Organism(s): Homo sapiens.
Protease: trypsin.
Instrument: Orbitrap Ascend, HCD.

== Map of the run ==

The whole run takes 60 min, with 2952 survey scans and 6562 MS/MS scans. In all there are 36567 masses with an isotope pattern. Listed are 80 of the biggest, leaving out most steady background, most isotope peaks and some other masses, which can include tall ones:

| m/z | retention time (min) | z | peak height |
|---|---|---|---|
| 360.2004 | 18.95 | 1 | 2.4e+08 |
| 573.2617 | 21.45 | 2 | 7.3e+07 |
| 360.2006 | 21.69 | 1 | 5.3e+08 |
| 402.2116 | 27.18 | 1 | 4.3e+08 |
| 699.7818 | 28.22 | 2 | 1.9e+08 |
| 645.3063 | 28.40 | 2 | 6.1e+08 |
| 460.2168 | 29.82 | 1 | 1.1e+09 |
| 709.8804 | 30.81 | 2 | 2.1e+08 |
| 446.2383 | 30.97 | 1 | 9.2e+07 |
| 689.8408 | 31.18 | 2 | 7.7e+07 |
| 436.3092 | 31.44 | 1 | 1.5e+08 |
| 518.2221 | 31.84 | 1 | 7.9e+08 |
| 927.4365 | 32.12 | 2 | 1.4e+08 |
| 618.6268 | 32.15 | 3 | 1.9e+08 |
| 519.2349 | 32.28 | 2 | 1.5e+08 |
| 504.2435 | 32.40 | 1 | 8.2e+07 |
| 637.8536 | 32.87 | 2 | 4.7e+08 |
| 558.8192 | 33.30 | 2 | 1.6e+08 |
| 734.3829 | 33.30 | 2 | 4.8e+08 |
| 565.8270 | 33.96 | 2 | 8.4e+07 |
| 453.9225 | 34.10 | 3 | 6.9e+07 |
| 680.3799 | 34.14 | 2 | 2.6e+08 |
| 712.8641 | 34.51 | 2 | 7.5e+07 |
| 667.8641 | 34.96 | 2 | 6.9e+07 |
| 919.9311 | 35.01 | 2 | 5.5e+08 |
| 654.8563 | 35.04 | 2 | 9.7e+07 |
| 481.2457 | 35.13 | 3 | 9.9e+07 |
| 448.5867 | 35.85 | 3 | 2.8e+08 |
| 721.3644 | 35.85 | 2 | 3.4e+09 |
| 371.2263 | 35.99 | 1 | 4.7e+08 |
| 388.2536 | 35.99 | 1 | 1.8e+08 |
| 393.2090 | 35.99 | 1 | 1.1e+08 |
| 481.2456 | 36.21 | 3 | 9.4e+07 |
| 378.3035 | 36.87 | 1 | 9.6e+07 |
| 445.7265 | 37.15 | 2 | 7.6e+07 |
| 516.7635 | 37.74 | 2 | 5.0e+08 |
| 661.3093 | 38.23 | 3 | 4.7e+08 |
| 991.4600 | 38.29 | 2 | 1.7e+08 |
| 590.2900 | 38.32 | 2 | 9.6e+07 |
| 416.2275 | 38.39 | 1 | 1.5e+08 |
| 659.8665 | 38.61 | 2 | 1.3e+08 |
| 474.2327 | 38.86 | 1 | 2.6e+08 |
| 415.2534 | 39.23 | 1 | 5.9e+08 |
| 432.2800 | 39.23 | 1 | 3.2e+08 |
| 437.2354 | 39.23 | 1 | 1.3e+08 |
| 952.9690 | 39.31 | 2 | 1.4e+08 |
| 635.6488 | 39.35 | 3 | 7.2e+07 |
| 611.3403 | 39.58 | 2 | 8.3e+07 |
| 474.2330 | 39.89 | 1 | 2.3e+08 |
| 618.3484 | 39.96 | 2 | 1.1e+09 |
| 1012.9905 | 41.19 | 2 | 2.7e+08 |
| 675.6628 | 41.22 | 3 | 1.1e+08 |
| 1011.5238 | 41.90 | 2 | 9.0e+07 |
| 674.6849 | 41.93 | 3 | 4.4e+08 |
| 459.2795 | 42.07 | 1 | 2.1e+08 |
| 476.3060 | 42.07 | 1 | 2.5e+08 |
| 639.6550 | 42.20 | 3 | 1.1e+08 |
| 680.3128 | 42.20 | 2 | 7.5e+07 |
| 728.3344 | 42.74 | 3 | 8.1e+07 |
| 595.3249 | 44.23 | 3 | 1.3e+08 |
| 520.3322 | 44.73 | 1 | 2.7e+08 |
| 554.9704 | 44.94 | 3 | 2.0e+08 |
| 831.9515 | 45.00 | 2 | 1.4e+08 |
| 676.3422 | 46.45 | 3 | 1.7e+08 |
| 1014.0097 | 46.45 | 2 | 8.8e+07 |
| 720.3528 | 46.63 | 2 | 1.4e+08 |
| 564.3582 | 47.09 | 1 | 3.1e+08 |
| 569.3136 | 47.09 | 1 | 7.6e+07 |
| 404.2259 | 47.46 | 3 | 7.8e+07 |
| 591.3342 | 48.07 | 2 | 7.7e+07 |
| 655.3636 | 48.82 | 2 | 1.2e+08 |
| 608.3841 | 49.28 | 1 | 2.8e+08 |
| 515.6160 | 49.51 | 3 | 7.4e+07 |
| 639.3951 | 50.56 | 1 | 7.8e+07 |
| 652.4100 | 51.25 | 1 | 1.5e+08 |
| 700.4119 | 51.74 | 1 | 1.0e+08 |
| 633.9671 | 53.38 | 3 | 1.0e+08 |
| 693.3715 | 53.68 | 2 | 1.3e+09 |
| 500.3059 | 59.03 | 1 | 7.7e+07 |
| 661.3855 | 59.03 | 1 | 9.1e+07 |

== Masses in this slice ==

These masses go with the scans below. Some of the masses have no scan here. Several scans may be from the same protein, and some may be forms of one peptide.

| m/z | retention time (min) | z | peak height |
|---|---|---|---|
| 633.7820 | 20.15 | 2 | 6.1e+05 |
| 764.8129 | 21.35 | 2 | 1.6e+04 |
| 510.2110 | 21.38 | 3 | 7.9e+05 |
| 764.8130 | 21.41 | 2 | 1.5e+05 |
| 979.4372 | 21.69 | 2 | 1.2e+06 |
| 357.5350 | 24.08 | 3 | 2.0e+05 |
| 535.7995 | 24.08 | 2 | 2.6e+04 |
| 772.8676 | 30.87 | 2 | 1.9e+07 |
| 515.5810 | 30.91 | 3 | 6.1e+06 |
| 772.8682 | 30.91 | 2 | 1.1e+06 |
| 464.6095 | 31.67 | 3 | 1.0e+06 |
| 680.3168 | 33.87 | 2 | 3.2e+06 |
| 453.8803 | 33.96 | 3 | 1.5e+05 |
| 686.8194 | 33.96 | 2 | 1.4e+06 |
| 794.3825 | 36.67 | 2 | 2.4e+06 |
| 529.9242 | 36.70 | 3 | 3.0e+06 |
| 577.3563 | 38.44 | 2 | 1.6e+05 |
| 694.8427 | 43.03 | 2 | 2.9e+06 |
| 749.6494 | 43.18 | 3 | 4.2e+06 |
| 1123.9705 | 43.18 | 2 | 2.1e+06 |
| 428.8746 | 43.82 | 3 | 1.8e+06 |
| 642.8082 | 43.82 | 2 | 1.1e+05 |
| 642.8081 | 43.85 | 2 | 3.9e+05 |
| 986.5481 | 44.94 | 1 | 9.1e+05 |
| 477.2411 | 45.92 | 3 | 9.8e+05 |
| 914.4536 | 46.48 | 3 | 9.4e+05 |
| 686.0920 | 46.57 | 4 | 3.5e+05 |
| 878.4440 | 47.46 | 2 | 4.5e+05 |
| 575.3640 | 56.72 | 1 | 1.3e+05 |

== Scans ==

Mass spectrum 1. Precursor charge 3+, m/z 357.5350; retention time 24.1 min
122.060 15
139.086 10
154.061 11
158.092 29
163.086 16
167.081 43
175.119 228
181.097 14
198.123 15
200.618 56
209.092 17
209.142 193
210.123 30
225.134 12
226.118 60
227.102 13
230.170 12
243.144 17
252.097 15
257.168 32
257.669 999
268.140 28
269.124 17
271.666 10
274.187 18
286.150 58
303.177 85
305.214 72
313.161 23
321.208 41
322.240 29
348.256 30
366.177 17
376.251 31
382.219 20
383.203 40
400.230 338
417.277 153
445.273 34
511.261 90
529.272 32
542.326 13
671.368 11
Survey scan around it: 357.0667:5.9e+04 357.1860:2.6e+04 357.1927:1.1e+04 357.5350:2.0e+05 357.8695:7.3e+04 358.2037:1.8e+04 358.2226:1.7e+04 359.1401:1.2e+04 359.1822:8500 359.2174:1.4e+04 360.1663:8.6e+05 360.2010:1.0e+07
Annotated peaks:
y1: 175.119
y2: 303.177
y3: 400.230
y3^2: 200.618
y4: 529.272
b1: 376.251
b2: 445.273
b3: 542.326
b4: 671.368
y1-17: 158.092
y2-17: 286.150
y3-18: 382.219
y3-17: 383.203
y4-18: 511.261
a1: 348.256
a2: 417.277
int(S(-18.01)P-28): 139.086
int(S(-18.01)P): 167.081
int(PQ-28): 198.123
int(PE-18): 209.092
int(PQ): 226.118
int(PE): 227.102
intact tag: 305.214
Likeliest peptide: (+304.21)-AS(-18.01)PEPQR
Assignment confidence: fairly high, 90%
From: Large proline-rich protein BAG6 (BAG6, P46379)

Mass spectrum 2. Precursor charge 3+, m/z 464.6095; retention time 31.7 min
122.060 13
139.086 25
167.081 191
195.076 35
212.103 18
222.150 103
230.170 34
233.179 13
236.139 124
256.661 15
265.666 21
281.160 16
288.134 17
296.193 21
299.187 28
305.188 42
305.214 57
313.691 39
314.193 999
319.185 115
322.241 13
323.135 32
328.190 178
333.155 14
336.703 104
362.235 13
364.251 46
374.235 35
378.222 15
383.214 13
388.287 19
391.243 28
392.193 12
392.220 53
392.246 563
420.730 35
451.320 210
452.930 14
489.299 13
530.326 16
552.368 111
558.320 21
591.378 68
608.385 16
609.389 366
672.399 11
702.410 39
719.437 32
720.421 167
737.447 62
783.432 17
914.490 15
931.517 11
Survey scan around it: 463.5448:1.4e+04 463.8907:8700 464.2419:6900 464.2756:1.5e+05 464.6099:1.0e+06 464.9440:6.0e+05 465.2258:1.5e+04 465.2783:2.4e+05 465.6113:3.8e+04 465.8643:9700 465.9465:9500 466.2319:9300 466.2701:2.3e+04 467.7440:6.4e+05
Annotated peaks:
y1: 451.320
y2: 552.368
y3: 609.389
y4: 737.447
b1: 392.246
b2: 489.299
b3: 558.320
b5: 783.432
y3-18: 591.378
y3-18^2: 296.193
y4-18: 719.437
y4-17: 720.421
a1: 364.251
a3: 530.326
int(PS(-18.01)PQ): 392.193
intact tag: 305.214
Likeliest peptide: (+304.21)-SPS(-18.01)PQGTK(+304.21)
Assignment confidence: fairly high, 90%
From: Proline-rich protein 12 (PRR12, Q9ULL5)

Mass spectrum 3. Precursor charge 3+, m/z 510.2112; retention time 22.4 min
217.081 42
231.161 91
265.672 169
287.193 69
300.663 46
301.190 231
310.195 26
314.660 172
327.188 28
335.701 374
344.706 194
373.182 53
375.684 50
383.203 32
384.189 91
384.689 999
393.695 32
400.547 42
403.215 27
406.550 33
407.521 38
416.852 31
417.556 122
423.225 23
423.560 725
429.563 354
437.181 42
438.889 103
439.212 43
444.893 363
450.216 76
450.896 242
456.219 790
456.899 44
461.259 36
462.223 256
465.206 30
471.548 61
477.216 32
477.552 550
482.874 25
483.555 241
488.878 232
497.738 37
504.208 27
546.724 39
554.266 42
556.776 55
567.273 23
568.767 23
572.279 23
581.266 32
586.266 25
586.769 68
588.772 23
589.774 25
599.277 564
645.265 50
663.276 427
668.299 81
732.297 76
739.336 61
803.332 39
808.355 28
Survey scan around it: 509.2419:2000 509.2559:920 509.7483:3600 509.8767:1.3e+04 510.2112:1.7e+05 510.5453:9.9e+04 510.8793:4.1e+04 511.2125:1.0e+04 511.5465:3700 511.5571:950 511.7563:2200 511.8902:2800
Annotated peaks:
y3: 437.181
y5: 663.276
b1^2: 231.161
b2^2: 314.660
b6^2: 546.724
y2-64: 217.081
y3-64: 373.182
y5-64: 599.277
y5-18: 645.265
y6-98: 732.297
y7-98: 803.332
b2-98^2: 265.672
b3-98^2: 301.190
b4-98^2: 384.689
b6-98^2: 497.738
p-98^3: 477.552
p-64^3: 488.878
p-18^3: 504.208
int(PER): 383.203
Likeliest peptide: (+304.21)-RS(+79.97)AS(+79.97)PERM(+15.99)D
Assignment confidence: high, 99%
From: Serine/arginine-rich splicing factor 7 (SRSF7, Q16629)

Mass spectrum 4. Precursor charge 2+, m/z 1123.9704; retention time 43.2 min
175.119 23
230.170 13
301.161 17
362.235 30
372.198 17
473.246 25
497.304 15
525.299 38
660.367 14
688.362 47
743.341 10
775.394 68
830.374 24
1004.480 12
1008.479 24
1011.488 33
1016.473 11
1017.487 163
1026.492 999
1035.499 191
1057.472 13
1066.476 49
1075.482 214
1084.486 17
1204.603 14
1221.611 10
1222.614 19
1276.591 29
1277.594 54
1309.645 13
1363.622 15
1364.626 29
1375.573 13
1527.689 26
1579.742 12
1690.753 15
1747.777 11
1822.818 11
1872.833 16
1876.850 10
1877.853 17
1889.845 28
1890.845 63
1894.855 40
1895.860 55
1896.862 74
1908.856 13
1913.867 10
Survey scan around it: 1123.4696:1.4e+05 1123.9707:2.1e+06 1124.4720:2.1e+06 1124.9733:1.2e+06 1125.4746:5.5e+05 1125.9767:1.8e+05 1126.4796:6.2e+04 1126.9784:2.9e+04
Annotated peaks:
y1: 175.119
b1: 362.235
b2: 525.299
b3: 688.362
b4: 775.394
b8: 1221.611
y3-98: 301.161
y4-98: 372.198
y5-98: 473.246
a2: 497.304
a3: 660.367
Likeliest peptide: (+304.21)-GYYSPYSVS(+79.97)GSGSTAGS(+79.97)R
Assignment confidence: very low, 35%
Close rivals: (+304.21)-GYYSPYSVSGS(+79.97)GSTAGS(+79.97)R, very low, 30%; (+304.21)-GYYSPYSVSGSGS(+79.97)TAGS(+79.97)R, very low, 25%
From: Plectin (PLEC, Q15149)

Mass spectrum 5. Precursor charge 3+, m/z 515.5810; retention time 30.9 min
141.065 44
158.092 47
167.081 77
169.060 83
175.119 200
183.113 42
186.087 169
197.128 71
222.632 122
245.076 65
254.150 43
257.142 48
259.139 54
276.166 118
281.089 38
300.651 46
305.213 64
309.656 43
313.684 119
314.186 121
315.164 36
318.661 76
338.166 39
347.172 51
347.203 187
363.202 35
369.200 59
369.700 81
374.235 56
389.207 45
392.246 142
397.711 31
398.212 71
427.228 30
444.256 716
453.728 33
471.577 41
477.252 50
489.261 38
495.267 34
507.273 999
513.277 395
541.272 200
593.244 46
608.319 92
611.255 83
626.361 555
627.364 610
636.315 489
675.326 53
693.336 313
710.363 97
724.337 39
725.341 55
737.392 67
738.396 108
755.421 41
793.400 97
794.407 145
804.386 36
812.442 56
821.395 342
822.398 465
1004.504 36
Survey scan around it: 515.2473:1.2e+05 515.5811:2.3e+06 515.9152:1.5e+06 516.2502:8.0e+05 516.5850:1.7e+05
Annotated peaks:
y1: 175.119
y2: 276.166
y3: 347.203
y4: 444.256
y4^2: 222.632
y5: 611.255
y6: 724.337
b1: 392.246
b2: 507.273
b3: 636.315
b4: 693.336
b5: 821.395
y1-17: 158.092
y2-17: 259.139
y4-17: 427.228
y5-98: 513.277
y5-18: 593.244
y5-98^2: 257.142
y6-98: 626.361
y6-98^2: 313.684
b2-18: 489.261
b4-18: 675.326
a3: 608.319
a5: 793.400
int(GQ): 186.087
int(DE): 245.076
int(LS(+79.97)): 281.089
intact tag: 305.213
Likeliest peptide: (+304.21)-SDEGQLS(+79.97)PATR
Assignment confidence: high, 99%
From: Plectin (PLEC, Q15149)

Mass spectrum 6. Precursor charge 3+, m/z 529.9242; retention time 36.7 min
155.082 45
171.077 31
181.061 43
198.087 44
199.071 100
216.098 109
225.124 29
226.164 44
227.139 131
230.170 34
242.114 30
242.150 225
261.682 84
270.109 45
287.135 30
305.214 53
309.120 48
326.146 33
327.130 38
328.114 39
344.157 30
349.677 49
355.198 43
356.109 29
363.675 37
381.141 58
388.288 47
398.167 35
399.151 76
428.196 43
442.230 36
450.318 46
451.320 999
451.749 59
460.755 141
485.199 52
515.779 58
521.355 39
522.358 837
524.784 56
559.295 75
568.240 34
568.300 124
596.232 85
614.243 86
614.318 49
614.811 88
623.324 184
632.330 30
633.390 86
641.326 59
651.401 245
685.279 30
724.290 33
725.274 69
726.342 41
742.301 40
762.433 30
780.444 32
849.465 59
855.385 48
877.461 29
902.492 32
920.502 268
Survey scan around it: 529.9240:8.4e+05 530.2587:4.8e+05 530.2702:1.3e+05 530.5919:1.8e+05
Annotated peaks:
y1: 451.320
y1^2: 226.164
y2: 522.358
y2^2: 261.682
y3: 651.401
y4: 780.444
b2: 227.139
b3: 355.198
b4: 442.230
b6: 641.326
y3-18: 633.390
y4-18: 762.433
y5-98: 849.465
y6-98: 920.502
y6-98^2: 460.755
y7-98^2: 524.784
y8-98^2: 568.300
y9-98^2: 632.330
int(QS-18): 198.087
int(QS): 216.098
int(LQ): 242.150
int(SQA): 287.135
int(QSQ-18): 326.146
int(QSQ): 344.157
intact tag: 305.214
Likeliest peptide: (+42.01)-ALQSQAS(+79.97)EEAK(+304.21)
Assignment confidence: high, 99%
From: Monocarboxylate transporter 8 (SLC16A2, P36021)

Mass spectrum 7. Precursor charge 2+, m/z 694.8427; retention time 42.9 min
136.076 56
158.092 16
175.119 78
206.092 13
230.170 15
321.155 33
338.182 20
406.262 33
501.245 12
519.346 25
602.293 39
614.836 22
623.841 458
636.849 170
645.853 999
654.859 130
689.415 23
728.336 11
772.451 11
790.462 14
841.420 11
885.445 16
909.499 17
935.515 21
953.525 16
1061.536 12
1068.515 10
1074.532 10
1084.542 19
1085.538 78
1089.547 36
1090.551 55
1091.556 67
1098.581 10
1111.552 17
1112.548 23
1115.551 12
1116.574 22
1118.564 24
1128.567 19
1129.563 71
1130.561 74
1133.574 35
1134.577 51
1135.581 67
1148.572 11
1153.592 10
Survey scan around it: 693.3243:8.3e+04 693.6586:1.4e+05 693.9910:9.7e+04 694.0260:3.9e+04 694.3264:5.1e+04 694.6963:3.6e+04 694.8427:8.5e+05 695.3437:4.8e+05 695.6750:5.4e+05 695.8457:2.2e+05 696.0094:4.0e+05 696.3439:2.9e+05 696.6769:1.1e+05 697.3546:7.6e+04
Annotated peaks:
y1: 175.119
y2: 338.182
y3: 501.245
y4: 602.293
b1: 406.262
b2: 519.346
y1-17: 158.092
y2-17: 321.155
y7-98: 885.445
b4-98: 689.415
b5-98: 790.462
b6-98: 953.525
p-98^2: 645.853
imm Y: 136.076
Likeliest peptide: (+304.21)-TITS(+79.97)TYYR
Assignment confidence: medium, 70%
Close rivals: (+304.21)-TIT(+79.97)STYYR, very low, 25%
From: Ras-related protein Rab-35 (RAB35, Q15286)

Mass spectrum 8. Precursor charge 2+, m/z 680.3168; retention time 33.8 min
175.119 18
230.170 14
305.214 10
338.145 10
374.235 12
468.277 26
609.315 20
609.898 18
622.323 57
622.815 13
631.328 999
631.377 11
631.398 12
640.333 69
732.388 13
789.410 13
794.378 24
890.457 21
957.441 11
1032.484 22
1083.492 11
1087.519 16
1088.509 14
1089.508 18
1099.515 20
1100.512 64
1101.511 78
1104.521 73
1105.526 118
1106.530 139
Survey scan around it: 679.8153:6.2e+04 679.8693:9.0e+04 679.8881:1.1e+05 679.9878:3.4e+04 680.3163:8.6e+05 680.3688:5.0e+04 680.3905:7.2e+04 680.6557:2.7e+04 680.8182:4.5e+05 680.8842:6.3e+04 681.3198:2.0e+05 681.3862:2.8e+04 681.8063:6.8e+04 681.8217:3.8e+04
Annotated peaks:
y1: 175.119
b1: 468.277
b3: 732.388
b4: 789.410
b5: 890.457
y7-98: 794.378
p-98^2: 631.328
intact tag: 305.214
Likeliest peptide: (+304.21)-YYTGTQS(+79.97)R
Assignment confidence: fairly high, 95%
From: Adhesion G protein-coupled receptor L1 (ADGRL1, O94910)

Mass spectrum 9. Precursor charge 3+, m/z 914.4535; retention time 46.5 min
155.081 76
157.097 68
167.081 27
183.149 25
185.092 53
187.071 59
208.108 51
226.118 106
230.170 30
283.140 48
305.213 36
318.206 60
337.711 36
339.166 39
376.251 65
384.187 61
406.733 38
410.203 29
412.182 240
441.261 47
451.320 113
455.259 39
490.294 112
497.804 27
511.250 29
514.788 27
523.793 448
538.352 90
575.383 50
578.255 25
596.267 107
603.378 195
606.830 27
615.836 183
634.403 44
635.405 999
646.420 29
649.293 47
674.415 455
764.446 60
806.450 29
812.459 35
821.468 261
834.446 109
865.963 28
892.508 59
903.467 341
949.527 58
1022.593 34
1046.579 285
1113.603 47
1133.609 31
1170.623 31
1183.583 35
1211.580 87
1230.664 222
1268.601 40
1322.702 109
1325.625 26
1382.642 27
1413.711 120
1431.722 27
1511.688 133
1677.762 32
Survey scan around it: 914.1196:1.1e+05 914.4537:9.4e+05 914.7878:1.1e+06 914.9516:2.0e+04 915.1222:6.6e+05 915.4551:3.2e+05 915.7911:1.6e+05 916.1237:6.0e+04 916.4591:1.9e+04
Annotated peaks:
y1: 451.320
y2: 538.352
y3: 635.405
y3^2: 318.206
y4: 764.446
y5: 821.468
y6: 892.508
y7: 949.527
y8: 1046.579
y8^2: 523.793
y9: 1133.609
y10: 1230.664
y10^2: 615.836
b1: 376.251
b2: 490.294
b3: 603.378
b4: 674.415
b5: 834.446
b8: 1211.580
b9: 1268.601
b10: 1325.625
b11: 1382.642
b12: 1511.688
y8-18^2: 514.788
y10-18^2: 606.830
b6-98: 903.467
b8-98: 1113.603
b9-98: 1170.623
b12-98: 1413.711
b14-18: 1677.762
a3: 575.383
a4: 646.420
a5: 806.450
a8: 1183.583
int(PG): 155.081
int(PS-28): 157.097
int(PS-18): 167.081
int(PS): 185.092
int(GE): 187.071
int(PGA): 226.118
int(PGAG): 283.140
int(PSPG): 339.166
int(PSPGA): 410.203
int(PGAGE): 412.182
int(PLGGGE): 511.250
intact tag: 305.213
Likeliest peptide: (+304.21)-ANLAC(+57.02)S(+79.97)PLGGGEPSPGAGEPSK(+304.21)
Assignment confidence: high, 99%
From: Proline-rich protein 12 (PRR12, Q9ULL5)

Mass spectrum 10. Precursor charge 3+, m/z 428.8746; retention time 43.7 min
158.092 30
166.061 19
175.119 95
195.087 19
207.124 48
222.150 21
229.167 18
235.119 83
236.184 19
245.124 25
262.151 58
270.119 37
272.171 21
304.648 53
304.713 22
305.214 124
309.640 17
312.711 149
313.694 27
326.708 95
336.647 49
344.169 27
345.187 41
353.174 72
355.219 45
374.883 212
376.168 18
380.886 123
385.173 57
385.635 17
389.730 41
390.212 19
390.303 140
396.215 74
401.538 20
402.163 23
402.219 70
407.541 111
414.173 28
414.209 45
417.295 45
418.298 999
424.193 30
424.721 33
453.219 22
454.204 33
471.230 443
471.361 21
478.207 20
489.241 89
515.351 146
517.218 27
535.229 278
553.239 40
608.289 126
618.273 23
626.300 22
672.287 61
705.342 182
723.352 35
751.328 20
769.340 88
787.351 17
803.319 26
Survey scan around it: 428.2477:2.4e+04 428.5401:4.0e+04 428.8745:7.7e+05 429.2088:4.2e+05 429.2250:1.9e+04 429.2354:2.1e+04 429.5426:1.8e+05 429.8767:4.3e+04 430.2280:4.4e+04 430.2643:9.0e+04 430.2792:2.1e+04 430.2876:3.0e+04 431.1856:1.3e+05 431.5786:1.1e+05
Annotated peaks:
y1: 175.119
y2: 262.151
y6^2: 385.635
b1: 418.298
b2: 515.351
b3^2: 326.708
b4^2: 355.219
y1-17: 158.092
y2-17: 245.124
y3-64: 345.187
y4-98: 478.207
y5-98: 535.229
y6-98: 672.287
y6-98^2: 336.647
y7-98: 769.340
y7-64: 803.319
y7-98^2: 385.173
b5-98^2: 389.730
a1: 390.303
p-98^3: 396.215
p-64^3: 407.541
int(HG): 195.087
int(PH-28): 207.124
int(PH): 235.119
intact tag: 305.214
Likeliest peptide: (+304.21)-LPHGS(+79.97)M(+15.99)SR
Assignment confidence: high, 99%
From: Frizzled-3 (FZD3, Q9NPG1)

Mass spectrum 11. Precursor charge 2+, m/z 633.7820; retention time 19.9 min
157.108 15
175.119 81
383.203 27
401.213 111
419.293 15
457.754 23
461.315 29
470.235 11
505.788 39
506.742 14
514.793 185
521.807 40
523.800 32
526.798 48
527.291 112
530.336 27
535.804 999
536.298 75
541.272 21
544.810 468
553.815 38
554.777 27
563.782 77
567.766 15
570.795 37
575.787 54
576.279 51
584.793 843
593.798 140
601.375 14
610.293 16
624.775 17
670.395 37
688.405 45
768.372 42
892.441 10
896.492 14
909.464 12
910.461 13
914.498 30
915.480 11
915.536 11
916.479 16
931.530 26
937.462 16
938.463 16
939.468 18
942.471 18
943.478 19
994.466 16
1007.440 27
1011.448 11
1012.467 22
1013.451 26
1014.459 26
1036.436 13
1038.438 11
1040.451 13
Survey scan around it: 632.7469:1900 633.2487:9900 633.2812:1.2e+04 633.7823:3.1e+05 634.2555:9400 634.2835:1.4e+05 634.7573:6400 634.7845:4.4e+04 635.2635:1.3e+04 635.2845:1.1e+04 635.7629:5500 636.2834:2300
Annotated peaks:
y1: 175.119
y3: 401.213
b1: 461.315
y1-18: 157.108
y3-18: 383.203
y4-98: 470.235
y5-98: 541.272
b2-98: 530.336
b2-18: 610.293
b3-98: 601.375
b4-98: 768.372
b6-98: 994.466
p-98^2: 584.793
p-18^2: 624.775
Likeliest peptide: (+304.21)-RS(+79.97)AS(+79.97)PER
Assignment confidence: high, 99%
From: Serine/arginine-rich splicing factor 7 (SRSF7, Q16629)

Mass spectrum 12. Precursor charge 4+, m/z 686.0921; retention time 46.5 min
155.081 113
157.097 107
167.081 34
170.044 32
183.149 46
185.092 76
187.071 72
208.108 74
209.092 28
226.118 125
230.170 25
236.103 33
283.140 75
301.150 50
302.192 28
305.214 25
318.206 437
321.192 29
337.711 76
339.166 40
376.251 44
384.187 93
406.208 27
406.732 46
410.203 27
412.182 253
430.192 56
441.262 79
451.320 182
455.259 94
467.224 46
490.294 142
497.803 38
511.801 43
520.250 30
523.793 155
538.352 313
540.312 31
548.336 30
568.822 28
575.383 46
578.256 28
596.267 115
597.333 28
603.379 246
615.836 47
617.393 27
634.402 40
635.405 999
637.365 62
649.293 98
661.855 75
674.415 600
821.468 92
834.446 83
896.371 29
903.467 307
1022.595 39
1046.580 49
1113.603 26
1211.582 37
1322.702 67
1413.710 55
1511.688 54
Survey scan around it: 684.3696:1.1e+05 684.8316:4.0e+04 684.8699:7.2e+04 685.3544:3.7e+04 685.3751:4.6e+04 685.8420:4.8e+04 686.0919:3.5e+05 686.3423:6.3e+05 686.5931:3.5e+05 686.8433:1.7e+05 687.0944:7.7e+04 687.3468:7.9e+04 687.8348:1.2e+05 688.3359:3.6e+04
The same neutral mass as scan 9, at another charge and at about the same time. Shared peaks include scan 9's y1, y2, y3, y3^2, y5, y8, y8^2 and y10^2.
Annotated peaks:
y1: 451.320
y2: 538.352
y3: 635.405
y3^2: 318.206
y5: 821.468
y8: 1046.580
y8^2: 523.793
y10^2: 615.836
b1: 376.251
b2: 490.294
b3: 603.379
b4: 674.415
b5: 834.446
b8: 1211.582
b12: 1511.688
y3-18: 617.393
b6-98: 903.467
b8-98: 1113.603
b12-98: 1413.710
a3: 575.383
int(PG): 155.081
int(PS-28): 157.097
int(PS-18): 167.081
int(PS): 185.092
int(GE): 187.071
int(PGA): 226.118
int(PGAG): 283.140
int(PSPG): 339.166
int(PSPGA): 410.203
int(PGAGE): 412.182
int(PSPGAG): 467.224
intact tag: 305.214
Likeliest peptide: (+304.21)-ANLAC(+57.02)S(+79.97)PLGGGEPSPGAGEPSK(+304.21)
Assignment confidence: high, 99%
From: Proline-rich protein 12 (PRR12, Q9ULL5)

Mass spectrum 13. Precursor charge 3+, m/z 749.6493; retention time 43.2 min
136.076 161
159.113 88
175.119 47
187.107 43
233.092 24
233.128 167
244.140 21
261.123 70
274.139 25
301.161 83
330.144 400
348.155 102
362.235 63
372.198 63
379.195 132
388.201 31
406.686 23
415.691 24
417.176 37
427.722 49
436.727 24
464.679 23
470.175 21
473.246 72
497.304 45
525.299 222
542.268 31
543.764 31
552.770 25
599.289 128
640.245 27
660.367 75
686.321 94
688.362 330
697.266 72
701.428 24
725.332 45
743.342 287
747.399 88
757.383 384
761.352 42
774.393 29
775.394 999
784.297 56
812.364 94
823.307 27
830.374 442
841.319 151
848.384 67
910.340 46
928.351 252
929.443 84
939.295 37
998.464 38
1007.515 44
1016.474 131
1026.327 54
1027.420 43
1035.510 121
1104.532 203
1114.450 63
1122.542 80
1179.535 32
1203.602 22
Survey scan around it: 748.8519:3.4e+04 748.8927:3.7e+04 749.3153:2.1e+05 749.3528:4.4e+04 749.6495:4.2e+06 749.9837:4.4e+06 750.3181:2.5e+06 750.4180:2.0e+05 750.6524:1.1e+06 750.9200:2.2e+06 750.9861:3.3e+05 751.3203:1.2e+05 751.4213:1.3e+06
Annotated peaks:
y1: 175.119
y4: 470.175
y9: 939.295
y10: 1026.327
b1: 362.235
b2: 525.299
b3: 688.362
b4: 775.394
b6: 1035.510
b7: 1122.542
y2-98: 244.140
y3-98: 301.161
y4-98: 372.198
y5-98: 473.246
y6-98: 640.245
y7-98: 697.266
y8-98: 784.297
y9-98: 841.319
y10-98: 928.351
y10-98^2: 464.679
y11-98: 1027.420
y12-98: 1114.450
b4-18: 757.383
b7-18: 1104.532
b8-18: 1203.602
a2: 497.304
a3: 660.367
a4: 747.399
a6: 1007.515
int(SV-28): 159.113
int(SV): 187.107
int(PY-28): 233.128
int(PY): 261.123
int(SVS): 274.139
int(YSP-18): 330.144
int(YSP): 348.155
imm Y: 136.076
Likeliest peptide: (+304.21)-GYYSPYSVSGSGS(+79.97)TAGS(+79.97)R
Assignment confidence: fairly high, 95%
From: Plectin (PLEC, Q15149)

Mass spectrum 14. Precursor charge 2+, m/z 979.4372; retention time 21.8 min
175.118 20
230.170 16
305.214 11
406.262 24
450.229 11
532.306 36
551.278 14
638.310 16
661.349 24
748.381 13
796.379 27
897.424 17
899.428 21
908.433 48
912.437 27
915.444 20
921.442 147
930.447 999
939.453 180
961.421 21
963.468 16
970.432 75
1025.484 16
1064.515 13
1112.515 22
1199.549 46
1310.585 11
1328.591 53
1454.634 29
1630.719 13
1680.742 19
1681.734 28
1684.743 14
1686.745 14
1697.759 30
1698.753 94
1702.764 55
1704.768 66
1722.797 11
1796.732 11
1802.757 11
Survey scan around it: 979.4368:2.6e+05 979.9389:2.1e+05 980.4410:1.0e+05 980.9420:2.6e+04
Annotated peaks:
y1: 175.118
y4: 450.229
y5: 551.278
y6: 638.310
y8: 796.379
y9: 897.424
y10: 1025.484
y11: 1112.515
y12: 1199.549
y13: 1328.591
b1: 406.262
y13-18: 1310.585
y15-98: 1454.634
b3-98: 532.306
b4-98: 661.349
b5-98: 748.381
b7-98: 963.468
b8-98: 1064.515
p-98^2: 930.447
p-18^2: 970.432
intact tag: 305.214
Likeliest peptide: (+304.21)-TGS(+79.97)ESSQTGTSTTSSR
Assignment confidence: high, 99%
From: Eukaryotic translation initiation factor 4B (EIF4B, P23588)

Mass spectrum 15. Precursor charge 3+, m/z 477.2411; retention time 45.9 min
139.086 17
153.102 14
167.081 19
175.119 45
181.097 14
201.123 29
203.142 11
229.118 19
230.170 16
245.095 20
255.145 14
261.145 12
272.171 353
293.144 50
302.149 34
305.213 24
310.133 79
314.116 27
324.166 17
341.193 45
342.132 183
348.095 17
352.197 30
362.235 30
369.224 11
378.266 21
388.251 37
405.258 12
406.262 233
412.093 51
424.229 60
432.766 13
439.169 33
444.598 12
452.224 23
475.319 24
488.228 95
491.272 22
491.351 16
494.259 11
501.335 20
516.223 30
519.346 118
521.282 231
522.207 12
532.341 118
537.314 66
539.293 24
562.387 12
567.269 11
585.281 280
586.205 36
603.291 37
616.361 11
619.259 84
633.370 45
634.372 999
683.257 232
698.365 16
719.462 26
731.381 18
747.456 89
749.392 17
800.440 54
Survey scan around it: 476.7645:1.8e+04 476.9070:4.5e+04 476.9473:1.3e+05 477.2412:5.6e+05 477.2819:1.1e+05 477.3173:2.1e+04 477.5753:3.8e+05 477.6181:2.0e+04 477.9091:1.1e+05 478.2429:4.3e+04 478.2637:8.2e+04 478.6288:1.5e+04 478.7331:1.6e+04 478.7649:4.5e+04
Annotated peaks:
y1: 175.119
y4^2: 342.132
b2: 519.346
b3: 634.372
b4: 747.456
b2-18: 501.335
b3-18: 616.361
a2: 491.351
a4: 719.462
intact tag: 305.213
Likeliest peptide: (+304.21)-LTDLHQY(+79.97)R
Assignment confidence: low, 60%
Close rivals: something else, low, 40%
From: Inositol polyphosphate-4-phosphatase type I A (INPP4A, Q96PE3), if the peptide is right

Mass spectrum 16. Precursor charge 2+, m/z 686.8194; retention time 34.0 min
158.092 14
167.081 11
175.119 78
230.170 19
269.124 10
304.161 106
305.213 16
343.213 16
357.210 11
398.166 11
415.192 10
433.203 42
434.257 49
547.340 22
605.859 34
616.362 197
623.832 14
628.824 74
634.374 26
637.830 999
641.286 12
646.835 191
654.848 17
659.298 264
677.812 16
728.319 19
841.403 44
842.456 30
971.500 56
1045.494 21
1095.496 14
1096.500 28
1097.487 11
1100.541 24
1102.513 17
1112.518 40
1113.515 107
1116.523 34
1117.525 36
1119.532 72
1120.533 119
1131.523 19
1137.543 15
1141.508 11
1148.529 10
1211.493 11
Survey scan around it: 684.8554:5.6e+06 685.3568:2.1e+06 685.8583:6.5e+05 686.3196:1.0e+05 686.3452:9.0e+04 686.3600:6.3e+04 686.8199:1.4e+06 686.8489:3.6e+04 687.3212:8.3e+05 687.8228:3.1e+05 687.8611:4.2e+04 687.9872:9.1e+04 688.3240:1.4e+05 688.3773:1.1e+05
Annotated peaks:
y1: 175.119
y2: 304.161
y3: 433.203
y5: 659.298
b1: 434.257
b2: 547.340
y1-17: 158.092
y3-18: 415.192
y5-18: 641.286
y6-98: 728.319
y7-98: 841.403
b3-98: 616.362
b5-98: 842.456
b6-98: 971.500
b7-98: 1100.541
p-98^2: 637.830
p-18^2: 677.812
intact tag: 305.213
Likeliest peptide: (+304.21)-ELS(+79.97)PEEER
Assignment confidence: high, 99%
From: Glycogenin-2 (GYG2, O15488)

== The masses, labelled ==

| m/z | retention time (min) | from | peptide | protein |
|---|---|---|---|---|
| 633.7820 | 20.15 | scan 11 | (+304.21)-RS(+79.97)AS(+79.97)PER | SRSF7 |
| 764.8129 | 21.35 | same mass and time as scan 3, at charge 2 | (+304.21)-RS(+79.97)AS(+79.97)PERM(+15.99)D | SRSF7 |
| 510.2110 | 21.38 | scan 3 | (+304.21)-RS(+79.97)AS(+79.97)PERM(+15.99)D | SRSF7 |
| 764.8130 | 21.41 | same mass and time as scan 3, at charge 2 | (+304.21)-RS(+79.97)AS(+79.97)PERM(+15.99)D | SRSF7 |
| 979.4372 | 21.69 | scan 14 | (+304.21)-TGS(+79.97)ESSQTGTSTTSSR | EIF4B |
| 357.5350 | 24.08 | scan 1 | (+304.21)-AS(-18.01)PEPQR | BAG6 |
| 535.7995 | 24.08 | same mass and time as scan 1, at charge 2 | (+304.21)-AS(-18.01)PEPQR | BAG6 |
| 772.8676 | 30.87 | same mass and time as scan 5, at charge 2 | (+304.21)-SDEGQLS(+79.97)PATR | PLEC |
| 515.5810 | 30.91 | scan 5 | (+304.21)-SDEGQLS(+79.97)PATR | PLEC |
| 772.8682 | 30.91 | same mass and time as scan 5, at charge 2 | (+304.21)-SDEGQLS(+79.97)PATR | PLEC |
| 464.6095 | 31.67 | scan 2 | (+304.21)-SPS(-18.01)PQGTK(+304.21) | PRR12 |
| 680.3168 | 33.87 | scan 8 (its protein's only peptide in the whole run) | (+304.21)-YYTGTQS(+79.97)R | ADGRL1 (rests on one peptide) |
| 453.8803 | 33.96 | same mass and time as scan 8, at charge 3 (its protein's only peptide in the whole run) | (+304.21)-YYTGTQS(+79.97)R | ADGRL1 (rests on one peptide) |
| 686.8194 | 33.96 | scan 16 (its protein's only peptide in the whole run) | (+304.21)-ELS(+79.97)PEEER | GYG2 (rests on one peptide) |
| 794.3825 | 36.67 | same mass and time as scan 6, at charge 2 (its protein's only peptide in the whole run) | (+42.01)-ALQSQAS(+79.97)EEAK(+304.21) | SLC16A2 (rests on one peptide) |
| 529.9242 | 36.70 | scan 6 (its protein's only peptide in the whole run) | (+42.01)-ALQSQAS(+79.97)EEAK(+304.21) | SLC16A2 (rests on one peptide) |
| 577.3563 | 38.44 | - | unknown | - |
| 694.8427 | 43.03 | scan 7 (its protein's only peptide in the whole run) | (+304.21)-TITS(+79.97)TYYR (site uncertain) | RAB35 (rests on one peptide) |
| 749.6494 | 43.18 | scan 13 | (+304.21)-GYYSPYSVSGSGS(+79.97)TAGS(+79.97)R | PLEC |
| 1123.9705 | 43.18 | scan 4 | (+304.21)-GYYSPYSVS(+79.97)GSGSTAGS(+79.97)R (site uncertain) | PLEC |
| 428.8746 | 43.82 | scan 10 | (+304.21)-LPHGS(+79.97)M(+15.99)SR | FZD3 |
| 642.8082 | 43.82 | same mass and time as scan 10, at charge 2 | (+304.21)-LPHGS(+79.97)M(+15.99)SR | FZD3 |
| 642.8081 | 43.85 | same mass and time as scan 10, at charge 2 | (+304.21)-LPHGS(+79.97)M(+15.99)SR | FZD3 |
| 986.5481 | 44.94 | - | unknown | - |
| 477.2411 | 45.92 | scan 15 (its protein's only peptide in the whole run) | (+304.21)-LTDLHQY(+79.97)R (uncertain) | INPP4A, if the peptide is right (rests on one peptide) |
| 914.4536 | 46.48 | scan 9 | (+304.21)-ANLAC(+57.02)S(+79.97)PLGGGEPSPGAGEPSK(+304.21) | PRR12 |
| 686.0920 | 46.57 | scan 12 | (+304.21)-ANLAC(+57.02)S(+79.97)PLGGGEPSPGAGEPSK(+304.21) | PRR12 |
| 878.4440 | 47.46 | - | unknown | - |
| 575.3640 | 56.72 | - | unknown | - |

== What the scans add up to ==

- Scans 2, 9 and 12: 2 peptides of Proline-rich protein 12 (PRR12, Q9ULL5). These scans cover residues 327-348 and 915-922 of its 2036 residues.
- Scans 3 and 11: 2 peptides of Serine/arginine-rich splicing factor 7 (SRSF7, Q16629). These scans cover residues 230-238 of its 238 residues.
- Scans 4, 5 and 13: 2 peptides of Plectin (PLEC, Q15149). These scans cover residues 714-724 and 4610-4627 of its 4684 residues.